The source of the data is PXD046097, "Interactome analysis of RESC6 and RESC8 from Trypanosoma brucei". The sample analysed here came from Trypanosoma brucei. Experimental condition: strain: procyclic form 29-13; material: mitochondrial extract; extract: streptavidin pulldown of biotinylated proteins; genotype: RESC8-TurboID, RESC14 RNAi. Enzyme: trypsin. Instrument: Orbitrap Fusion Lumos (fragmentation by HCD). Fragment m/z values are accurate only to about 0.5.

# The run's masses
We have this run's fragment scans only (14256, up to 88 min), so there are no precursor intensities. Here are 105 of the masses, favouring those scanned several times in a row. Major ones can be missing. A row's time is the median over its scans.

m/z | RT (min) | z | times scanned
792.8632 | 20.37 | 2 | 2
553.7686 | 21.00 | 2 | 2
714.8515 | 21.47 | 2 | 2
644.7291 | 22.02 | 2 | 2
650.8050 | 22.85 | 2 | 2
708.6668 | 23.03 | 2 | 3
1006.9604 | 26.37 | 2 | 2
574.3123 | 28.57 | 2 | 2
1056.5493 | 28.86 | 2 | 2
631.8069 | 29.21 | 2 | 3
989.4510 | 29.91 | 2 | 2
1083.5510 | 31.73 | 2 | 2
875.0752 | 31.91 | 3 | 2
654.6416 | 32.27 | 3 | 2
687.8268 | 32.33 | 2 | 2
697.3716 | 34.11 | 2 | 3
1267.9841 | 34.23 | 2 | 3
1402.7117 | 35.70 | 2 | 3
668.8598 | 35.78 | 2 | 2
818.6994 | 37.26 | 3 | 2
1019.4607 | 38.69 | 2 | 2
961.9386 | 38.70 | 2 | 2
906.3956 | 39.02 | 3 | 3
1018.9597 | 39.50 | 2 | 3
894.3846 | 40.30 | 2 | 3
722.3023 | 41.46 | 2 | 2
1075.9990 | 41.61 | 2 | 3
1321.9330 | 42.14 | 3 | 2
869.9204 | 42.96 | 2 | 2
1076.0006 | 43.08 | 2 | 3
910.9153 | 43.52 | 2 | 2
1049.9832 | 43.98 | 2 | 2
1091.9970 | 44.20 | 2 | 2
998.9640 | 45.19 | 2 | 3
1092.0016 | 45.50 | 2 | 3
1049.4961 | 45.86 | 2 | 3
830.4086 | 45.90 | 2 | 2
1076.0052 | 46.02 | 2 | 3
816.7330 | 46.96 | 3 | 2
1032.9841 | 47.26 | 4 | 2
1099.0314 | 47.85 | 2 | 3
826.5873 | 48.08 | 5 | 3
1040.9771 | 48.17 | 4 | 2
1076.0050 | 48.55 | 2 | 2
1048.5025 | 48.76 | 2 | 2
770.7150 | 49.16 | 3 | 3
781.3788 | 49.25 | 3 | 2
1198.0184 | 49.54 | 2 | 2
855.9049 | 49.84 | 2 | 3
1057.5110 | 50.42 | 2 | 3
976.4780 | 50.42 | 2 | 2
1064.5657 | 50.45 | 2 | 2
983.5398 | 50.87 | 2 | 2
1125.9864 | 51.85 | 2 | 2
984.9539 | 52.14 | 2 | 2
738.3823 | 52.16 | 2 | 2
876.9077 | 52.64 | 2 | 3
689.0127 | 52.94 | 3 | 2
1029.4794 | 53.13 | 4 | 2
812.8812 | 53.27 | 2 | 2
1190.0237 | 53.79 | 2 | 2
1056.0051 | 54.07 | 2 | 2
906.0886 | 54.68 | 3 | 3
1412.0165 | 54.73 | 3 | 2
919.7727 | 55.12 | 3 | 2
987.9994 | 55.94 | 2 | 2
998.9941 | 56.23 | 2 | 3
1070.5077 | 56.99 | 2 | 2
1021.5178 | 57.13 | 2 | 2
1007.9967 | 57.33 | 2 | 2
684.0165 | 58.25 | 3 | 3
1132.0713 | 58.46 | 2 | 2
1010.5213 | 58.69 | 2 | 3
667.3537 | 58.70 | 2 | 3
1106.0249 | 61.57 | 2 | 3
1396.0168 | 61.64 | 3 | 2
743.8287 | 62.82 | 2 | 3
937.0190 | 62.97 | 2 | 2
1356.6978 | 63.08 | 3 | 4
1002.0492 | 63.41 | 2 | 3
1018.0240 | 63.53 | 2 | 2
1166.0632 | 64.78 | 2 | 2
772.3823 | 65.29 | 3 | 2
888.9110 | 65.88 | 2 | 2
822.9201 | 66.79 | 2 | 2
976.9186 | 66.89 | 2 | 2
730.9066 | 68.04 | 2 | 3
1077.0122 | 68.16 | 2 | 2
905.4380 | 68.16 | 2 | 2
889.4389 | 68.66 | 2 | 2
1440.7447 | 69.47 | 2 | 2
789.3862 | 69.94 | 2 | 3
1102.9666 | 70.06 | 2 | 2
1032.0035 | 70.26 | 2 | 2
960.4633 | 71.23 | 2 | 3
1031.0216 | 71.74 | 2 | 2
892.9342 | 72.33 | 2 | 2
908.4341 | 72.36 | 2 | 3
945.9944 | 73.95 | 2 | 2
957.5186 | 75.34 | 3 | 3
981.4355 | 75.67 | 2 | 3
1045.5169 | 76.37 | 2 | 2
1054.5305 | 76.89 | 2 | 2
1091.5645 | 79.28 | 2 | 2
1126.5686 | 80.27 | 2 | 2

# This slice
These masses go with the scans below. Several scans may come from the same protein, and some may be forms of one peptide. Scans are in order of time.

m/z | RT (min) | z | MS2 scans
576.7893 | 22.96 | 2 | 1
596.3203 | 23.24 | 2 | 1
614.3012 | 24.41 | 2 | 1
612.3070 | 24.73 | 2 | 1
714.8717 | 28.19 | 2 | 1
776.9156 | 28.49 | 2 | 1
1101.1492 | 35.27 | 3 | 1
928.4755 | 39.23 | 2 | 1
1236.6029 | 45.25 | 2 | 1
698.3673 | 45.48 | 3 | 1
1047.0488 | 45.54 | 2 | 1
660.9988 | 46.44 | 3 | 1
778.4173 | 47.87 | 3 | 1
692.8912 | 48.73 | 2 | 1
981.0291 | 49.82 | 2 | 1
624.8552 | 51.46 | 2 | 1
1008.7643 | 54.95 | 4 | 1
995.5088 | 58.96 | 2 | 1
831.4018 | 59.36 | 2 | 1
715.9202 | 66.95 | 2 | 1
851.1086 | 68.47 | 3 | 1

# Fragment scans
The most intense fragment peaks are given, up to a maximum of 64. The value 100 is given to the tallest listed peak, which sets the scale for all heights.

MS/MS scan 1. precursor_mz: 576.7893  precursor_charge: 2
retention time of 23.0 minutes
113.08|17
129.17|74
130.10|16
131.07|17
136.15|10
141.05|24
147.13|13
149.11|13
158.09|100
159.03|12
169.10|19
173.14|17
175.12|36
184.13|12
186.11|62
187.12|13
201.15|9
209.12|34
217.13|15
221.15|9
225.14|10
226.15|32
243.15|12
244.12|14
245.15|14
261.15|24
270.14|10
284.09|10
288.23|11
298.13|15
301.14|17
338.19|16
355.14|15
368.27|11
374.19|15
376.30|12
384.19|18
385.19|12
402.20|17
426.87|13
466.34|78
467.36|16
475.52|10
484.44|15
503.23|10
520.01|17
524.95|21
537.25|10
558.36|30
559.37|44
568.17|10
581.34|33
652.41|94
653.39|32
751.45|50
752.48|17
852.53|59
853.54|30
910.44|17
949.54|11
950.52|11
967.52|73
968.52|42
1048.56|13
Putative peptide: NADTVADKYR
Conf.: very high
Close rivals: -
Protein: Uncharacterized protein (30M24.380, Q586P5)
Fragment annotation:
- 136.15: Imm-Y
- 158.09: a2
- 169.10: b2-NH3
- 175.12: y1
- 186.11: b2
- 284.09: b3-NH3
- 301.14: b3
- 338.19: y2
- 374.19: a4
- 376.30: y6²⁺
- 384.19: b4-H2O
- 402.20: b4
- 426.87: y7²⁺
- 466.34: y3
- 467.36: y3 13C
- 484.44: y8²⁺
- 520.01: y9²⁺
- 581.34: y4
- 652.41: y5
- 653.39: y5 13C
- 751.45: y6
- 752.48: y6 13C
- 852.53: y7
- 853.54: y7 13C
- 949.54: y8-H2O
- 950.52: y8-NH3 or a9
- 967.52: y8
- 968.52: y8 13C

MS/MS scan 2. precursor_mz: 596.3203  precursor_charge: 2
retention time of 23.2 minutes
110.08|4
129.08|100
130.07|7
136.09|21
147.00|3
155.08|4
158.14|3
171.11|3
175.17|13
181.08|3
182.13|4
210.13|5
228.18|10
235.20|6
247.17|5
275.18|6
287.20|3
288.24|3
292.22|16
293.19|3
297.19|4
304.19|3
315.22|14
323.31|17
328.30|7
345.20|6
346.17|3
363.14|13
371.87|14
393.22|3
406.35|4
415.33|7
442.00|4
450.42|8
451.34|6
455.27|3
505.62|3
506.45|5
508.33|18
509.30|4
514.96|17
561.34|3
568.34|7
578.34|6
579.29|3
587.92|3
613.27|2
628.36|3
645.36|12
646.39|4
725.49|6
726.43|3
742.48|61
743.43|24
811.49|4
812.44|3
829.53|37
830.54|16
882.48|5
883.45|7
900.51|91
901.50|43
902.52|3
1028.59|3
Putative peptide: YKASPHGYIR
Conf.: very high
Close rivals: -
Protein: Uncharacterized protein (30M24.380, Q586P5)
Fragment annotation:
- 110.08: Imm-H
- 158.14: y1-NH3
- 175.17: y1
- 275.18: b2-NH3
- 288.24: y2
- 292.22: b2
- 323.31: y5²⁺
- 345.20: b3-H2O
- 363.14: b3
- 371.87: y6²⁺
- 415.33: y7²⁺
- 450.42: b4
- 451.34: y3
- 508.33: y4
- 509.30: y4 13C
- 514.96: y9²⁺
- 628.36: y5-NH3
- 645.36: y5
- 646.39: y5 13C
- 725.49: y6-NH3
- 726.43: y6-NH3 13C
- 742.48: y6
- 743.43: y6 13C
- 811.49: y7-H2O
- 829.53: y7
- 830.54: y7 13C
- 882.48: y8-H2O
- 883.45: y8-NH3
- 900.51: y8
- 901.50: y8 13C
- 1028.59: y9

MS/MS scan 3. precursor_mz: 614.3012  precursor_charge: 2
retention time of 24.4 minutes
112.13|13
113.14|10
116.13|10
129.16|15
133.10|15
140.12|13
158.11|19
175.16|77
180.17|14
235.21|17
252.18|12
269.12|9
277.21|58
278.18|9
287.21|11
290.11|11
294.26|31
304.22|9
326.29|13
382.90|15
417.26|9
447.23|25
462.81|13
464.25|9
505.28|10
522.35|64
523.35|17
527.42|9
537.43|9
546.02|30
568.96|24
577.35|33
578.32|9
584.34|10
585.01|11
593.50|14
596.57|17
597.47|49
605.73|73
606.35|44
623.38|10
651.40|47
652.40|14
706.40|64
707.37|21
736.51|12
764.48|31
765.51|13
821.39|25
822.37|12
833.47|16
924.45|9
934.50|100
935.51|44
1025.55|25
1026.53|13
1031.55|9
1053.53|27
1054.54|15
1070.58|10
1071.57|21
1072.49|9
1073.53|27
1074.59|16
Putative peptide: HRLDEIC(cam)ER
Conf.: very high
Close rivals: -
Protein: Uncharacterized protein (30M24.380, Q586P5)
Fragment annotation:
- 158.11: y1-NH3
- 175.16: y1
- 277.21: b2-NH3
- 287.21: y2-NH3
- 294.26: b2
- 304.22: y2
- 447.23: y3-NH3
- 464.25: y3
- 505.28: b4-NH3
- 522.35: b4
- 523.35: b4 13C
- 546.02: y8²⁺
- 577.35: y4
- 578.32: y4 13C
- 605.73: precursor-H2O²⁺
- 623.38: a5
- 651.40: b5
- 652.40: b5 13C
- 706.40: y5
- 707.37: y5 13C
- 736.51: a6
- 764.48: b6
- 765.51: b6 13C
- 821.39: y6
- 822.37: y6 13C
- 924.45: b7
- 934.50: y7
- 935.51: y7 13C
- 1025.55: a8
- 1053.53: b8
- 1054.54: b8 13C
- 1073.53: y8-NH3
- 1074.59: y8-NH3 13C

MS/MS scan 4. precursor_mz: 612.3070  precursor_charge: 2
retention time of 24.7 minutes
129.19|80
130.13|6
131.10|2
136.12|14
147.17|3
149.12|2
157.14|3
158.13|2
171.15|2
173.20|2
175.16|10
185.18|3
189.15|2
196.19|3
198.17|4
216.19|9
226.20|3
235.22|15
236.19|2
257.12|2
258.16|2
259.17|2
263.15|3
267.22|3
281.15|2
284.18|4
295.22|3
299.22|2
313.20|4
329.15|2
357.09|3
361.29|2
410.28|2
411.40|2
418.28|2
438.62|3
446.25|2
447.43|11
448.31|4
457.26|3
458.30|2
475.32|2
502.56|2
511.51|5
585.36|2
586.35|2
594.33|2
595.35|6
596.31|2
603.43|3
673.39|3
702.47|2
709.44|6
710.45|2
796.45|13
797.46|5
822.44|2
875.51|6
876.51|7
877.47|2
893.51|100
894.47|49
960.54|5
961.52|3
Putative peptide: DSKPSNFSSVR
Conf.: very high
Close rivals: -
Protein: Uncharacterized protein (30M24.380, Q586P5)
Fragment annotation:
- 157.14: y1-H2O
- 175.16: y1 or a2
- 185.18: b2-H2O
- 313.20: b3-H2O
- 361.29: y3
- 410.28: b4-H2O
- 447.43: y8²⁺
- 448.31: y4
- 595.35: y5
- 596.31: y5 13C
- 603.43: precursor-H2O²⁺
- 709.44: y6
- 710.45: y6 13C
- 796.45: y7
- 797.46: y7 13C
- 875.51: y8-H2O
- 876.51: y8-NH3
- 877.47: y8-NH3 13C
- 893.51: y8
- 894.47: y8 13C

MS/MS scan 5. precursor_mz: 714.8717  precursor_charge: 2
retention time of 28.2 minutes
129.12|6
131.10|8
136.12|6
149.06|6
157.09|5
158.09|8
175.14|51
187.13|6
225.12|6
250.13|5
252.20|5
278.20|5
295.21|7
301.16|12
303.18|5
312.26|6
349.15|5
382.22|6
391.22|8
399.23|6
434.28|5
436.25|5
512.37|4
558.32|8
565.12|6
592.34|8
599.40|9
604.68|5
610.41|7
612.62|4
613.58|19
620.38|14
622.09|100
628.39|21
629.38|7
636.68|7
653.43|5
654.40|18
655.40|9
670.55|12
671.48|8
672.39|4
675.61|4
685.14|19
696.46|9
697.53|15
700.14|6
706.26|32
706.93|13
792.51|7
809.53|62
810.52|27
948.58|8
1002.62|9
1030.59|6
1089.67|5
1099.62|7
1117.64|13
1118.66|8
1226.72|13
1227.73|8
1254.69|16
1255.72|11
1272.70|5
Putative peptide: ADNYRPLSISHR
Conf.: very high
Close rivals: -
Protein: Uncharacterized protein (30M24.380, Q586P5)
Fragment annotation:
- 136.12: Imm-Y
- 157.09: y1-H2O
- 158.09: y1-NH3
- 175.14: y1
- 187.13: b2
- 295.21: y2-NH3
- 301.16: b3
- 312.26: y2
- 382.22: y3-NH3
- 399.23: y3
- 436.25: a4
- 512.37: y4
- 565.12: y9²⁺
- 592.34: a5
- 599.40: y5
- 620.38: b5
- 622.09: y10²⁺
- 670.55: y11-H2O²⁺
- 706.26: precursor-H2O²⁺
- 792.51: y7-NH3
- 809.53: y7
- 810.52: y7 13C
- 948.58: y8-NH3
- 1002.62: a9
- 1030.59: b9
- 1089.67: a10
- 1099.62: b10-H2O
- 1117.64: b10
- 1118.66: b10 13C
- 1226.72: a11
- 1254.69: b11
- 1255.72: b11 13C

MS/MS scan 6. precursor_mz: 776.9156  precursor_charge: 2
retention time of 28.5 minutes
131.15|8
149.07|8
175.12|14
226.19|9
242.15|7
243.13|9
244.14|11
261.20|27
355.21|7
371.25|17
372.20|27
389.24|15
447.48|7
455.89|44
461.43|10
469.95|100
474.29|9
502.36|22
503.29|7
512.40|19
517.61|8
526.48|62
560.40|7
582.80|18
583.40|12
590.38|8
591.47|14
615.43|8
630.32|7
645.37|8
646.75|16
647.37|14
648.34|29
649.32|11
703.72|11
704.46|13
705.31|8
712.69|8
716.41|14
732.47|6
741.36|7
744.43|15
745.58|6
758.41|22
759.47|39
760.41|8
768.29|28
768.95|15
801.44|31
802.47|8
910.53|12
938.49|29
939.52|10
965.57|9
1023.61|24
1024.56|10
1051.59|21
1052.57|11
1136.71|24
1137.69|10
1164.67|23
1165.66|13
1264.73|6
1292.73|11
Putative peptide: RSTENGVGHLLQNK
Conf.: very high
Close rivals: -
Protein: Uncharacterized protein (30M24.380, Q586P5)
Fragment annotation:
- 226.19: b2-H2O
- 243.13: y2-H2O
- 244.14: b2 or y2-NH3
- 261.20: y2
- 371.25: y3-H2O
- 372.20: y3-NH3
- 389.24: y3
- 469.95: b9²⁺
- 474.29: b4
- 502.36: y4
- 503.29: y4 13C
- 526.48: b10²⁺
- 560.40: a5
- 615.43: y5
- 645.37: b6
- 716.41: a7
- 744.43: b7
- 745.58: b7 13C
- 801.44: b8
- 802.47: b8 13C
- 910.53: a9
- 938.49: b9
- 939.52: b9 13C
- 965.57: y9
- 1023.61: a10
- 1051.59: b10
- 1052.57: b10 13C
- 1136.71: a11
- 1164.67: b11
- 1165.66: b11 13C
- 1264.73: a12
- 1292.73: b12

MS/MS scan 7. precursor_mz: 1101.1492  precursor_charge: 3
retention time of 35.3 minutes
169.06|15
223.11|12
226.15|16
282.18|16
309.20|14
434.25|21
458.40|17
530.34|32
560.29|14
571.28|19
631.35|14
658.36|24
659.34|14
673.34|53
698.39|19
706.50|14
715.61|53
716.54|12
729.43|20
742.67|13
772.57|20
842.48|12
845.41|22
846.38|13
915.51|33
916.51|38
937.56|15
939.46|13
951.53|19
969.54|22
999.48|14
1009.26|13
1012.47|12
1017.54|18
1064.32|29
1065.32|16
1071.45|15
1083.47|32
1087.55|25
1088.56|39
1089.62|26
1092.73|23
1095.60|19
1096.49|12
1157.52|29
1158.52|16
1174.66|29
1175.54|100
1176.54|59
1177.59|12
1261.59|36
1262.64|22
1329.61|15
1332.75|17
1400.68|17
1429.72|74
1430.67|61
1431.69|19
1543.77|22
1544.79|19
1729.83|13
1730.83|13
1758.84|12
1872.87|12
Putative peptide: RSENAN(deam)GDATASPGATAGENPASSGDWASHMQR
Conf.: high
Close rivals: RSEN(deam)ANGDATASPGATAGENPASSGDWASHMQR, very low
Same sequence; the site is what is uncertain.
Protein: Uncharacterized protein (30M24.380, Q586P5)
Fragment annotation under the best match:
- 226.15: b2-H2O
- 434.25: y3
- 458.40: y7²⁺
- 530.34: a5
- 571.28: y4
- 631.35: y11²⁺
- 658.36: y5
- 673.34: b6
- 715.61: y13²⁺
- 729.43: y6
- 772.57: y14²⁺
- 845.41: b8
- 846.38: b8 13C
- 915.51: y7
- 916.51: b9
- 939.46: y29³⁺
- 951.53: y18²⁺
- 999.48: b10-H2O
- 1017.54: b10
- 1064.32: y21²⁺ or b23²⁺
- 1071.45: b11-NH3
- 1087.55: y9
- 1088.56: b11
- 1089.62: b11 13C
- 1095.60: precursor-H2O³⁺
- 1157.52: b12-H2O or y10-NH3
- 1174.66: y10
- 1175.54: b12
- 1176.54: b12 13C
- 1261.59: y11
- 1262.64: y11 13C
- 1329.61: b14
- 1332.75: y12
- 1400.68: b15
- 1429.72: y13
- 1430.67: y13 13C
- 1543.77: y14
- 1544.79: y14 13C
- 1729.83: y16
- 1730.83: y16 13C
- 1758.84: b19
- 1872.87: b20

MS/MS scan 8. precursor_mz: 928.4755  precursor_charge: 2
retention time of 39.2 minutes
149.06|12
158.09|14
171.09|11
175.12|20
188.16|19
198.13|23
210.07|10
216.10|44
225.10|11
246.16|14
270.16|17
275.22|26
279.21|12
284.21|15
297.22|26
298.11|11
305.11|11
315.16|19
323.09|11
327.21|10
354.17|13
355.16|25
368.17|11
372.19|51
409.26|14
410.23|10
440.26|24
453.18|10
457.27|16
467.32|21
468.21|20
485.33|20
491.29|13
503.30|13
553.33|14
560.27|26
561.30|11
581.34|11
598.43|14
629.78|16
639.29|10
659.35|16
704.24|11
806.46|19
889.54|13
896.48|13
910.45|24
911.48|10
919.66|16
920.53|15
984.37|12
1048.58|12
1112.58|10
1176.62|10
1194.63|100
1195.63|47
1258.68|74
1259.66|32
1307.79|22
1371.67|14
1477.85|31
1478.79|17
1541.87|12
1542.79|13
Putative peptide: NTVGLLPAHM(ox)WETDKK
Conf.: very high
Close rivals: -
Protein: Uncharacterized protein (30M24.380, Q586P5)
Fragment annotation:
- 188.16: a2
- 198.13: b2-H2O
- 216.10: b2
- 275.22: y2
- 297.22: b3-H2O
- 315.16: b3
- 354.17: b4-H2O
- 355.16: b4-NH3
- 372.19: b4
- 457.27: a5
- 467.32: b5-H2O
- 485.33: b5
- 491.29: y4
- 581.34: b6-NH3
- 598.43: b6
- 629.78: y10²⁺
- 806.46: y6
- 919.66: precursor-H2O²⁺
- 1258.68: y10
- 1259.66: y10 13C
- 1371.67: y11
- 1541.87: y13
- 1542.79: y13 13C

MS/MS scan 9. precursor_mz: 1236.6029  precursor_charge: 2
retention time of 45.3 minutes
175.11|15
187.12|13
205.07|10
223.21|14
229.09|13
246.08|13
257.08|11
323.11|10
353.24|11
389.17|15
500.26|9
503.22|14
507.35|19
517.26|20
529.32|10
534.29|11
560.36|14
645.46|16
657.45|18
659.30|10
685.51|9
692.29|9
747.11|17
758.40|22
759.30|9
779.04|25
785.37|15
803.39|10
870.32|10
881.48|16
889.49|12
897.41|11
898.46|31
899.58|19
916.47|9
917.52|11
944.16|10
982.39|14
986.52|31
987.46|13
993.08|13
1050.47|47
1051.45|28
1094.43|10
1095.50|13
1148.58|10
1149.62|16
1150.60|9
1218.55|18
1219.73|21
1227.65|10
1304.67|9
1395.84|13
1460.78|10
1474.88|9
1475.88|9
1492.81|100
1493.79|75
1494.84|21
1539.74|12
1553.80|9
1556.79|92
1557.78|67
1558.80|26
Putative peptide: GTPYGAQQLPPNVVPSSM(ox)EEAQR
Conf.: high
Close rivals: -
Protein: Uncharacterized protein (30M24.380, Q586P5)
Fragment annotation:
- 175.11: y1
- 503.22: y4
- 529.32: b6-H2O
- 779.04: y14²⁺
- 785.37: b8-H2O
- 803.39: b8
- 898.46: b9-H2O
- 899.58: b9-H2O 13C
- 916.47: b9
- 1050.47: y9
- 1051.45: y9 13C
- 1149.62: y10
- 1150.60: y10 13C
- 1227.65: precursor-H2O²⁺
- 1539.74: y14-NH3
- 1556.79: y14
- 1557.78: y14 13C

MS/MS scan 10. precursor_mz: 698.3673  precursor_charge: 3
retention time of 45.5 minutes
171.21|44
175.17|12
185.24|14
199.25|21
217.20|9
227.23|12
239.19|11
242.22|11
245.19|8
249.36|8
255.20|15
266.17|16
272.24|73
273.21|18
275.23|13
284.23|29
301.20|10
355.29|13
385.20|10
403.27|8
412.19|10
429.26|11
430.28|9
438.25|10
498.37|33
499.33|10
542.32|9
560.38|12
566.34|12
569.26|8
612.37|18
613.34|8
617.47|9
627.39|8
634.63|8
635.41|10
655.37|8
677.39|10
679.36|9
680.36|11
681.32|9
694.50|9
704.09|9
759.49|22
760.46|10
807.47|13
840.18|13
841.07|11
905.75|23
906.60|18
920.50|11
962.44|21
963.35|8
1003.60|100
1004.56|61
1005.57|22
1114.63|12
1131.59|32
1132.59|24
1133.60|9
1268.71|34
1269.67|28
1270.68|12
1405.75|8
Putative peptide: AVIIQYHHQPFFNPEPR
Conf.: very high
Close rivals: -
Protein: Uncharacterized protein (30M24.380, Q586P5)
Fragment annotation:
- 171.21: b2
- 175.17: y1
- 255.20: y2-NH3
- 272.24: y2
- 284.23: b3
- 498.37: y4
- 499.33: y4 13C
- 566.34: y9²⁺
- 612.37: y5
- 613.34: y5 13C
- 694.50: y11-H2O²⁺
- 759.49: y6
- 760.46: y6 13C
- 807.47: b7-H2O
- 840.18: y13-H2O²⁺
- 905.75: y14²⁺
- 1003.60: y8
- 1004.56: y8 13C
- 1114.63: y9-NH3
- 1131.59: y9
- 1132.59: y9 13C
- 1268.71: y10
- 1269.67: y10 13C
- 1405.75: y11

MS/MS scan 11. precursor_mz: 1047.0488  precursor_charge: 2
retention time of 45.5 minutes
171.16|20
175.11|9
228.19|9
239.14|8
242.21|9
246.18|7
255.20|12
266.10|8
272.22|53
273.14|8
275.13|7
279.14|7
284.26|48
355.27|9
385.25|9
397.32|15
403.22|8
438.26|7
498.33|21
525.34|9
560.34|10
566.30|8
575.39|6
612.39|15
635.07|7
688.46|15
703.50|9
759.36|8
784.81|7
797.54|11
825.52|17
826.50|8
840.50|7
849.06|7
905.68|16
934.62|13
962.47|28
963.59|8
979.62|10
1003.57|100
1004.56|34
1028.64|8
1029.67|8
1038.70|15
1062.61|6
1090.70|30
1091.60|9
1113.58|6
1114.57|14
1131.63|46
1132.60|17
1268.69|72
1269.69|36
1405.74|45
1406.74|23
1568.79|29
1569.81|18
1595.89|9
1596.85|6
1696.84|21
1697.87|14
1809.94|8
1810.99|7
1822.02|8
Same neutral mass as scan 10, in a different charge state and at about the same time. Recurring here: that scan's y5, y6, y8, y9, y9²⁺, y10, y11 and y14²⁺.
Putative peptide: AVIIQYHHQPFFNPEPR
Conf.: very high
Close rivals: -
Protein: Uncharacterized protein (30M24.380, Q586P5)
Fragment annotation:
- 171.16: b2
- 175.11: y1
- 255.20: y2-NH3
- 266.10: b3-H2O
- 272.22: y2
- 284.26: b3
- 397.32: b4
- 498.33: y4
- 525.34: b5
- 566.30: y9²⁺
- 612.39: y5
- 635.07: y10²⁺
- 688.46: b6
- 703.50: y11²⁺
- 759.36: y6
- 784.81: y12²⁺
- 797.54: a7
- 825.52: b7
- 826.50: b7 13C
- 849.06: y13²⁺
- 905.68: y14²⁺
- 934.62: a8
- 962.47: b8 or y15²⁺
- 1003.57: y8
- 1004.56: y8 13C
- 1062.61: a9
- 1090.70: b9
- 1091.60: b9 13C
- 1113.58: y9-H2O
- 1114.57: y9-NH3
- 1131.63: y9
- 1132.60: y9 13C
- 1268.69: y10
- 1269.69: y10 13C
- 1405.74: y11
- 1406.74: y11 13C
- 1568.79: y12
- 1569.81: y12 13C
- 1595.89: b13
- 1596.85: b13 13C
- 1696.84: y13
- 1697.87: y13 13C
- 1809.94: y14
- 1810.99: y14 13C
- 1822.02: b15

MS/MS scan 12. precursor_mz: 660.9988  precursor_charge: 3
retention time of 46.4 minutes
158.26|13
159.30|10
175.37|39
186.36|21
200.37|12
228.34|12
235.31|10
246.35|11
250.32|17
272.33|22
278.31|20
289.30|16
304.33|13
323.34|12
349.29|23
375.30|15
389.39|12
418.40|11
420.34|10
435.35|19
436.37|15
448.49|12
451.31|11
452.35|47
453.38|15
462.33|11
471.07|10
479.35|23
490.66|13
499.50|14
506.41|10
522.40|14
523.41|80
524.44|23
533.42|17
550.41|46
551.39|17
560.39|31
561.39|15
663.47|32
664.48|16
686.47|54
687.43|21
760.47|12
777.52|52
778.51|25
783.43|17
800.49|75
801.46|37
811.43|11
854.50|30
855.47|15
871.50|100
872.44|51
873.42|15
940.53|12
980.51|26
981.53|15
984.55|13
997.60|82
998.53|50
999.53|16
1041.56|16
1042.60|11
Putative peptide: NLNHALNYGIANYAYNR
Conf.: very high
Close rivals: -
Protein: Uncharacterized protein (30M24.380, Q586P5)
Fragment annotation:
- 158.26: y1-NH3
- 175.37: y1
- 228.34: b2
- 289.30: y2
- 389.39: b7²⁺
- 435.35: y3-NH3
- 451.31: a4
- 452.35: y3
- 453.38: y3 13C
- 471.07: b8²⁺
- 479.35: b4
- 499.50: b9²⁺
- 522.40: a5
- 523.41: y4
- 524.44: y4 13C
- 550.41: b5
- 551.39: b5 13C
- 663.47: b6
- 664.48: b6 13C
- 686.47: y5
- 687.43: y5 13C
- 760.47: b7-NH3
- 777.52: b7
- 778.51: b7 13C
- 783.43: y6-NH3
- 800.49: y6
- 801.46: y6 13C
- 854.50: y7-NH3
- 855.47: y7-NH3 13C
- 871.50: y7
- 872.44: y7 13C
- 940.53: b8
- 984.55: y8
- 997.60: b9
- 998.53: b9 13C
- 1041.56: y9
- 1042.60: y9 13C

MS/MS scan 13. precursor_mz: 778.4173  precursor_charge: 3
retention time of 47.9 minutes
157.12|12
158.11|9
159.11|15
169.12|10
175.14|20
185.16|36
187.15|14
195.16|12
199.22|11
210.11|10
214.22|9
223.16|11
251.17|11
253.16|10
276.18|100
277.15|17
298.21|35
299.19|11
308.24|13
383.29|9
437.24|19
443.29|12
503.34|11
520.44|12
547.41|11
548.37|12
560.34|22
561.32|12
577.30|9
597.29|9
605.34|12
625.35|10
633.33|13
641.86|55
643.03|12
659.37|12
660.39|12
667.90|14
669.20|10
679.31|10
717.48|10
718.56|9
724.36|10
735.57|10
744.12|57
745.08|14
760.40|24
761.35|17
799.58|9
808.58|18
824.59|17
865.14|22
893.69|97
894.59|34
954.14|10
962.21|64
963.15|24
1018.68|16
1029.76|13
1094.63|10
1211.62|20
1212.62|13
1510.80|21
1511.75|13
Putative peptide: LALLHGLEPVANETAQERDTR
Conf.: very high
Close rivals: -
Protein: Uncharacterized protein (30M24.380, Q586P5)
Fragment annotation:
- 157.12: a2 or y1-H2O
- 175.14: y1
- 185.16: b2
- 276.18: y2
- 298.21: b3
- 383.29: a4
- 547.41: y4
- 548.37: b5
- 577.30: y15³⁺ or a6
- 605.34: b6
- 641.86: y17³⁺
- 659.37: y5-NH3
- 679.31: b13²⁺
- 744.12: y13²⁺
- 799.58: y14-H2O²⁺
- 808.58: y14²⁺
- 865.14: y15²⁺
- 893.69: y16²⁺
- 962.21: y17²⁺
- 1018.68: y18²⁺
- 1029.76: b19²⁺

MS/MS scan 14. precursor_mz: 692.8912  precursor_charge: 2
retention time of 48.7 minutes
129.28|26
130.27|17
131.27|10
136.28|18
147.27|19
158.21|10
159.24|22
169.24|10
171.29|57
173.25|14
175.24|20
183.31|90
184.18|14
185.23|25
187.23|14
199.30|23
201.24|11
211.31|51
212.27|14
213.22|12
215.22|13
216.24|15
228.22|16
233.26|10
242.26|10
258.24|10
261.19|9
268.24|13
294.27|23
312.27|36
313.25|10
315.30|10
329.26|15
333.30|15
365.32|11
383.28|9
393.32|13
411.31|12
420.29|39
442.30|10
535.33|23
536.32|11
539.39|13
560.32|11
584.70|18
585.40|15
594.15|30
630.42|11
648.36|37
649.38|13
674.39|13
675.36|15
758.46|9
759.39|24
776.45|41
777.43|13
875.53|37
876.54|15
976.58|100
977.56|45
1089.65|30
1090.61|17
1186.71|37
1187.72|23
Putative peptide: VVPLTVQLDSGEK
Conf.: very high
Close rivals: -
Protein: Uncharacterized protein (30M24.380, Q586P5)
Fragment annotation:
- 129.28: y1-H2O
- 147.27: y1
- 171.29: a2
- 199.30: b2
- 258.24: y2-H2O
- 268.24: a3
- 333.30: y3
- 420.29: y4
- 535.33: y5
- 536.32: y5 13C
- 594.15: y11²⁺
- 630.42: y6-H2O
- 648.36: y6
- 649.38: y6 13C
- 758.46: y7-H2O
- 759.39: y7-NH3
- 776.45: y7
- 777.43: y7 13C
- 875.53: y8
- 876.54: y8 13C
- 976.58: y9
- 977.56: y9 13C
- 1089.65: y10
- 1090.61: y10 13C
- 1186.71: y11
- 1187.72: y11 13C

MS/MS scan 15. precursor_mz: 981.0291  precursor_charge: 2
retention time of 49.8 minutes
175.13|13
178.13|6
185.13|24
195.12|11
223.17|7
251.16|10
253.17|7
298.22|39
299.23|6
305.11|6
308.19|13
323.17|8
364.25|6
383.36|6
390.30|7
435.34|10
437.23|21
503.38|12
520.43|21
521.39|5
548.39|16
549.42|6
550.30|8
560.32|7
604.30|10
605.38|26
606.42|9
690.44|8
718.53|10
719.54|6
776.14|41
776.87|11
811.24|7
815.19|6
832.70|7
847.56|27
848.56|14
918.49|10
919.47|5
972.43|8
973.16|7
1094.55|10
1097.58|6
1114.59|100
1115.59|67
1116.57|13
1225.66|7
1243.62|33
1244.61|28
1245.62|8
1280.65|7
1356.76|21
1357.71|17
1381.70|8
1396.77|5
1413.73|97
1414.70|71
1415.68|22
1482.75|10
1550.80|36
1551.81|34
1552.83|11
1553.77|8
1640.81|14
Relative to scan 13, this peptide measures about 372.19 Da lighter. Recurring here: that scan's b2, b3, b5, b6 and y1. Moved by the same mass, divided by the ion's charge: scan 13's y17²⁺ to 776.14 (y14²⁺ here), y18²⁺ to 832.70 (y15²⁺ here).
Putative peptide: LALLHGLEPVANETAQER
Conf.: very high
Close rivals: -
Protein: Uncharacterized protein (30M24.380, Q586P5)
Fragment annotation:
- 175.13: y1
- 185.13: b2
- 298.22: b3
- 383.36: a4
- 503.38: y4
- 520.43: a5
- 548.39: b5
- 549.42: b5 13C
- 604.30: y5
- 605.38: b6
- 606.42: b6 13C
- 690.44: a7
- 718.53: b7
- 719.54: b7 13C
- 776.14: y14²⁺
- 832.70: y15²⁺
- 847.56: b8
- 848.56: b8 13C
- 918.49: y8
- 919.47: y8 13C
- 1097.58: y10-NH3
- 1114.59: y10
- 1115.59: y10 13C
- 1225.66: y11-H2O
- 1243.62: y11
- 1244.61: y11 13C
- 1356.76: y12
- 1396.77: y13-NH3
- 1413.73: y13
- 1414.70: y13 13C
- 1550.80: y14
- 1551.81: y14 13C
- 1640.81: b16-NH3

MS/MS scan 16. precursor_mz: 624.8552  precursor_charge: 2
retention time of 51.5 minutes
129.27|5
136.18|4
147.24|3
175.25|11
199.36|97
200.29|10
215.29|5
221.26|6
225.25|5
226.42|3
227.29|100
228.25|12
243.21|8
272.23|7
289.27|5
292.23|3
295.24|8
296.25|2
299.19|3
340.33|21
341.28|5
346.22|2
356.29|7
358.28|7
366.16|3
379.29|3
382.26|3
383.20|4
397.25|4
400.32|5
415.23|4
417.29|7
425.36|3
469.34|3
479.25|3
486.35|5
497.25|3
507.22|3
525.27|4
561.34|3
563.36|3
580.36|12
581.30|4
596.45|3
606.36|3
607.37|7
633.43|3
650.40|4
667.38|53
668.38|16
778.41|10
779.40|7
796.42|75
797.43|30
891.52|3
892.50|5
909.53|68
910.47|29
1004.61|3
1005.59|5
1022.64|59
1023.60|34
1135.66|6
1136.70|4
Putative peptide: LLLLESYQNR
Conf.: very high
Close rivals: -
Protein: Uncharacterized protein (30M24.380, Q586P5)
Fragment annotation:
- 136.18: Imm-Y
- 175.25: y1
- 199.36: a2
- 227.29: b2
- 272.23: y2-NH3
- 289.27: y2
- 340.33: b3
- 400.32: y3-NH3
- 417.29: y3
- 425.36: a4
- 563.36: y4-NH3
- 580.36: y4
- 581.30: y4 13C
- 650.40: y5-NH3
- 667.38: y5
- 668.38: y5 13C
- 778.41: y6-H2O
- 796.42: y6
- 797.43: y6 13C
- 891.52: y7-H2O
- 892.50: y7-NH3
- 909.53: y7
- 910.47: y7 13C
- 1004.61: y8-H2O
- 1005.59: y8-NH3
- 1022.64: y8
- 1023.60: y8 13C
- 1135.66: y9
- 1136.70: y9 13C

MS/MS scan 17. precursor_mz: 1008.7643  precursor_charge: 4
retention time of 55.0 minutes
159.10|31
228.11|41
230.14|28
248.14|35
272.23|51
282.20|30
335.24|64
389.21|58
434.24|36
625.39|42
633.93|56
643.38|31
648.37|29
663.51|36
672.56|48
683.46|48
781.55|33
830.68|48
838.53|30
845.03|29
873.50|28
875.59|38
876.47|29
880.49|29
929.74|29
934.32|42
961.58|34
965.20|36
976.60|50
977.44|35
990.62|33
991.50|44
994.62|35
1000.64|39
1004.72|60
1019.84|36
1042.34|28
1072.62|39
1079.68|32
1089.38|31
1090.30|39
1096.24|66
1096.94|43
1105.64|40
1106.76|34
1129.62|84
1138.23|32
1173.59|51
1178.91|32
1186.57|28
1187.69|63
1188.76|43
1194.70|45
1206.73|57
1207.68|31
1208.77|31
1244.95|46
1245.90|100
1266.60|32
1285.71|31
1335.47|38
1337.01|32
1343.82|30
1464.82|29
Putative peptide: WLTDHQQYGHVVSHGLETSVVDLSHTETGAVLTVSTK
Conf.: very high
Close rivals: -
Protein: Uncharacterized protein (30M24.380, Q586P5)
Fragment annotation:
- 159.10: Imm-W
- 230.14: y2-H2O
- 248.14: y2
- 272.23: a2
- 282.20: b2-H2O
- 335.24: y3
- 434.24: y4
- 633.93: b10²⁺
- 648.37: y6
- 672.56: y13²⁺
- 683.46: b11²⁺
- 781.55: b6
- 845.03: b14²⁺
- 873.50: b15²⁺
- 875.59: y9
- 976.60: y10
- 977.44: y10 13C
- 994.62: b17²⁺
- 1019.84: b27³⁺
- 1042.34: y30³⁺
- 1072.62: b8
- 1096.24: b30³⁺
- 1105.64: y11
- 1106.76: y11 13C
- 1138.23: b20²⁺
- 1187.69: b21²⁺
- 1206.73: y12
- 1207.68: y12 13C
- 1244.95: b22²⁺ or y35³⁺
- 1266.60: b10
- 1343.82: y13
- 1464.82: b12

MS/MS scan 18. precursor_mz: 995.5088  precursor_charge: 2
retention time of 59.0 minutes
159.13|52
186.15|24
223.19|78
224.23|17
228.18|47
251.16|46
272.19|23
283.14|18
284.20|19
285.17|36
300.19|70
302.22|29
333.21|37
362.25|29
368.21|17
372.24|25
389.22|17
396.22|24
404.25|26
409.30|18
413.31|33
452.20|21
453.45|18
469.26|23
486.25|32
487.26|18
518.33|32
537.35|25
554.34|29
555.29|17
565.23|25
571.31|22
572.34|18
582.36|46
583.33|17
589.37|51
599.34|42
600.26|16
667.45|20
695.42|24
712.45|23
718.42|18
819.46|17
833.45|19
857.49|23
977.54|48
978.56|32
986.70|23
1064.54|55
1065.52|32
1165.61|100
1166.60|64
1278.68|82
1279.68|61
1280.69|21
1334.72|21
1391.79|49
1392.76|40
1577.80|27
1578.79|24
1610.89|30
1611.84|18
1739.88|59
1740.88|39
Putative peptide: HIEFENSFEN(deam)LGANLVR
Conf.: low
Close rivals: GTLRRLQTGTSGYSYSSR, very low; HIEFENSFENLGANLVR via the M+1 peak, very low
Protein: Chaperonin Hsp60, mitochondrial, putative (Tb11.01.6680, Q381T1), if the peptide is right
Fragment annotation under the best match:
- 223.19: a2
- 251.16: b2
- 362.25: b3-H2O
- 554.34: y5-H2O
- 857.49: y8 or b7
- 1334.72: y12
- 1610.89: y14
- 1611.84: y14 13C
- 1739.88: y15
- 1740.88: y15 13C

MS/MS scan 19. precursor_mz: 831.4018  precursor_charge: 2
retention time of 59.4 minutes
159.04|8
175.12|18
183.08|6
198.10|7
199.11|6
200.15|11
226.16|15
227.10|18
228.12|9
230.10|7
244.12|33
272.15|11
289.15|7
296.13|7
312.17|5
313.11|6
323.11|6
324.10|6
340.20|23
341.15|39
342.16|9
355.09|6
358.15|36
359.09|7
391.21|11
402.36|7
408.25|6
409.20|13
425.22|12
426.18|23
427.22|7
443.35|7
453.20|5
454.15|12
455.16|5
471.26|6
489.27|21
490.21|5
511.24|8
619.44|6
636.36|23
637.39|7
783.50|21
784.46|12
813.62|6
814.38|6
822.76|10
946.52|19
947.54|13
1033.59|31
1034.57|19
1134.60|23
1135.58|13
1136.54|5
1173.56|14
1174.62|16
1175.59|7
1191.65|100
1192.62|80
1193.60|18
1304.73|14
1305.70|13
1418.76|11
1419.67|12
Putative peptide: QDNIGTSYFFSLNR
Conf.: very high
Close rivals: -
Protein: Uncharacterized protein (30M24.380, Q586P5)
Fragment annotation:
- 175.12: y1
- 226.16: b2-H2O
- 227.10: b2-NH3
- 244.12: b2
- 272.15: y2-NH3
- 289.15: y2
- 340.20: b3-H2O
- 341.15: b3-NH3
- 358.15: b3
- 359.09: b3 13C
- 402.36: y3
- 443.35: a4
- 453.20: b4-H2O
- 454.15: b4-NH3
- 489.27: y4
- 490.21: y4 13C
- 511.24: b5-NH3
- 619.44: y5-NH3
- 636.36: y5
- 637.39: y5 13C
- 783.50: y6
- 784.46: y6 13C
- 822.76: precursor-H2O²⁺
- 946.52: y7
- 947.54: y7 13C
- 1033.59: y8
- 1034.57: y8 13C
- 1134.60: y9
- 1135.58: y9 13C
- 1173.56: b10
- 1174.62: y10-NH3
- 1175.59: y10-NH3 13C
- 1191.65: y10
- 1192.62: y10 13C
- 1304.73: y11
- 1305.70: y11 13C
- 1418.76: y12
- 1419.67: y12 13C

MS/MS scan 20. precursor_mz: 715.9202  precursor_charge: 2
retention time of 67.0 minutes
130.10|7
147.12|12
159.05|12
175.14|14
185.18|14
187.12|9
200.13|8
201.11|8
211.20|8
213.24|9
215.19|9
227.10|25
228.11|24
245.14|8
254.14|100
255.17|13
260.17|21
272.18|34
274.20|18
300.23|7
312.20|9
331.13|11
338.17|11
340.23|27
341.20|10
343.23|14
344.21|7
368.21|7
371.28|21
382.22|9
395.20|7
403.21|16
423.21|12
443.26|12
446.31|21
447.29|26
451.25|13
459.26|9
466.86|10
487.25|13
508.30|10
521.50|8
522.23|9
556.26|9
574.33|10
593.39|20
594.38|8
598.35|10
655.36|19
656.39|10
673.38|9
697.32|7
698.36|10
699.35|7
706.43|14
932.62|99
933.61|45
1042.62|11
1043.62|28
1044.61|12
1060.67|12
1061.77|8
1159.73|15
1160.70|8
Putative peptide: ASIVQPEIFSVLK
Conf.: very high
Close rivals: -
Protein: Uncharacterized protein (Tb06.5F5.20, Q583S1)
Fragment annotation:
- 130.10: y1-NH3
- 147.12: y1
- 159.05: b2
- 254.14: b3-H2O
- 260.17: y2
- 272.18: b3
- 343.23: a4
- 371.28: b4
- 446.31: y4
- 466.86: y8²⁺
- 593.39: y5
- 594.38: y5 13C
- 697.32: a7
- 706.43: y6
- 932.62: y8
- 933.61: y8 13C
- 1042.62: y9-H2O
- 1043.62: y9-NH3
- 1044.61: y9-NH3 13C
- 1060.67: y9
- 1061.77: y9 13C
- 1159.73: y10
- 1160.70: y10 13C

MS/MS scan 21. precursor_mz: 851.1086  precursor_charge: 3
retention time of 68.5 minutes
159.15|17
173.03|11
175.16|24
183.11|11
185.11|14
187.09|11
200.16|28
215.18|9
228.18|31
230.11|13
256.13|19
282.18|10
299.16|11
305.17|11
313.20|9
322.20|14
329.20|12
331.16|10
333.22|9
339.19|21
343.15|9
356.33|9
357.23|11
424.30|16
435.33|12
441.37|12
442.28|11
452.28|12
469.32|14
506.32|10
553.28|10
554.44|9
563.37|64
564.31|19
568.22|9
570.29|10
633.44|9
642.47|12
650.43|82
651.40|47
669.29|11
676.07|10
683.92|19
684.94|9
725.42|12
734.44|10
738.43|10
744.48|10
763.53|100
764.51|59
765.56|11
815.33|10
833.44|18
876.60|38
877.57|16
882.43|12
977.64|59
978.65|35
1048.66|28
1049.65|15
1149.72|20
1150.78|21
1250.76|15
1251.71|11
Putative peptide: QVAGLTNDTAGDGTTTATILSGAIFR
Conf.: very high
Close rivals: -
Protein: Chaperonin Hsp60, mitochondrial, putative (Tb11.01.6680, Q381T1)
Fragment annotation:
- 175.16: y1
- 200.16: a2
- 228.18: b2
- 282.18: b3-NH3 or y5²⁺
- 299.16: b3
- 305.17: y2-NH3
- 322.20: y2
- 339.19: b4-NH3
- 356.33: b4
- 435.33: y3
- 441.37: a5
- 452.28: b5-NH3
- 469.32: b5
- 506.32: y4
- 563.37: y5
- 564.31: y5 13C
- 570.29: b6
- 642.47: b14-H2O²⁺
- 650.43: y6
- 763.53: y7
- 764.51: y7 13C
- 876.60: y8
- 877.57: y8 13C
- 882.43: b9-H2O
- 977.64: y9
- 978.65: y9 13C
- 1048.66: y10
- 1049.65: y10 13C
- 1149.72: y11
- 1250.76: y12
- 1251.71: y12 13C

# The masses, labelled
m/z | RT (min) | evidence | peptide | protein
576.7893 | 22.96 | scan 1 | NADTVADKYR | 30M24.380
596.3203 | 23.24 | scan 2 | YKASPHGYIR | 30M24.380
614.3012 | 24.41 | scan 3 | HRLDEIC(cam)ER | 30M24.380
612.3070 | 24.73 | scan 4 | DSKPSNFSSVR | 30M24.380
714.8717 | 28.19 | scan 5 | ADNYRPLSISHR | 30M24.380
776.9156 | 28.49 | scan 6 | RSTENGVGHLLQNK | 30M24.380
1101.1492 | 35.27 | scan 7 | RSENAN(deam)GDATASPGATAGENPASSGDWASHMQR (site uncertain) | 30M24.380
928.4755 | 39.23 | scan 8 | NTVGLLPAHM(ox)WETDKK | 30M24.380
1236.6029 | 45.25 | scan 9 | GTPYGAQQLPPNVVPSSM(ox)EEAQR | 30M24.380
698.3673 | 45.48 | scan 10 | AVIIQYHHQPFFNPEPR | 30M24.380
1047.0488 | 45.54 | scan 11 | AVIIQYHHQPFFNPEPR | 30M24.380
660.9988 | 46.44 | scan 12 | NLNHALNYGIANYAYNR | 30M24.380
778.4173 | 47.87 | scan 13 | LALLHGLEPVANETAQERDTR | 30M24.380
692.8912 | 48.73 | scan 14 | VVPLTVQLDSGEK | 30M24.380
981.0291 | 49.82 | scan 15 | LALLHGLEPVANETAQER | 30M24.380
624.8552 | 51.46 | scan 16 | LLLLESYQNR | 30M24.380
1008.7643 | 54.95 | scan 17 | WLTDHQQYGHVVSHGLETSVVDLSHTETGAVLTVSTK | 30M24.380
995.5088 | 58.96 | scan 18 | HIEFENSFEN(deam)LGANLVR (only a guess) | Chaperonin Hsp60, mitochondrial, putative (Q381T1), if the peptide is right
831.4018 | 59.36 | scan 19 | QDNIGTSYFFSLNR | 30M24.380
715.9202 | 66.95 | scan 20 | ASIVQPEIFSVLK | Tb06.5F5.20
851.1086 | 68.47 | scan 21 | QVAGLTNDTAGDGTTTATILSGAIFR | Chaperonin Hsp60, mitochondrial, putative (Q381T1)

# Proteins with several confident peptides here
- Scans 1, 2, 3, 4, 5, 6, 7, 8, 9, 10, 11, 12, 13, 14, 15, 16, 17 and 19: 17 peptides of Uncharacterized protein (30M24.380, Q586P5). These scans cover residues 35-78, 294-316, 433-446, 547-567, 569-577, 653-662, 724-760, 794-806, 825-841, 900-916, 991-1000, 1019-1030, 1064-1077, 1081-1090 and 1140-1155 of its 1181 residues.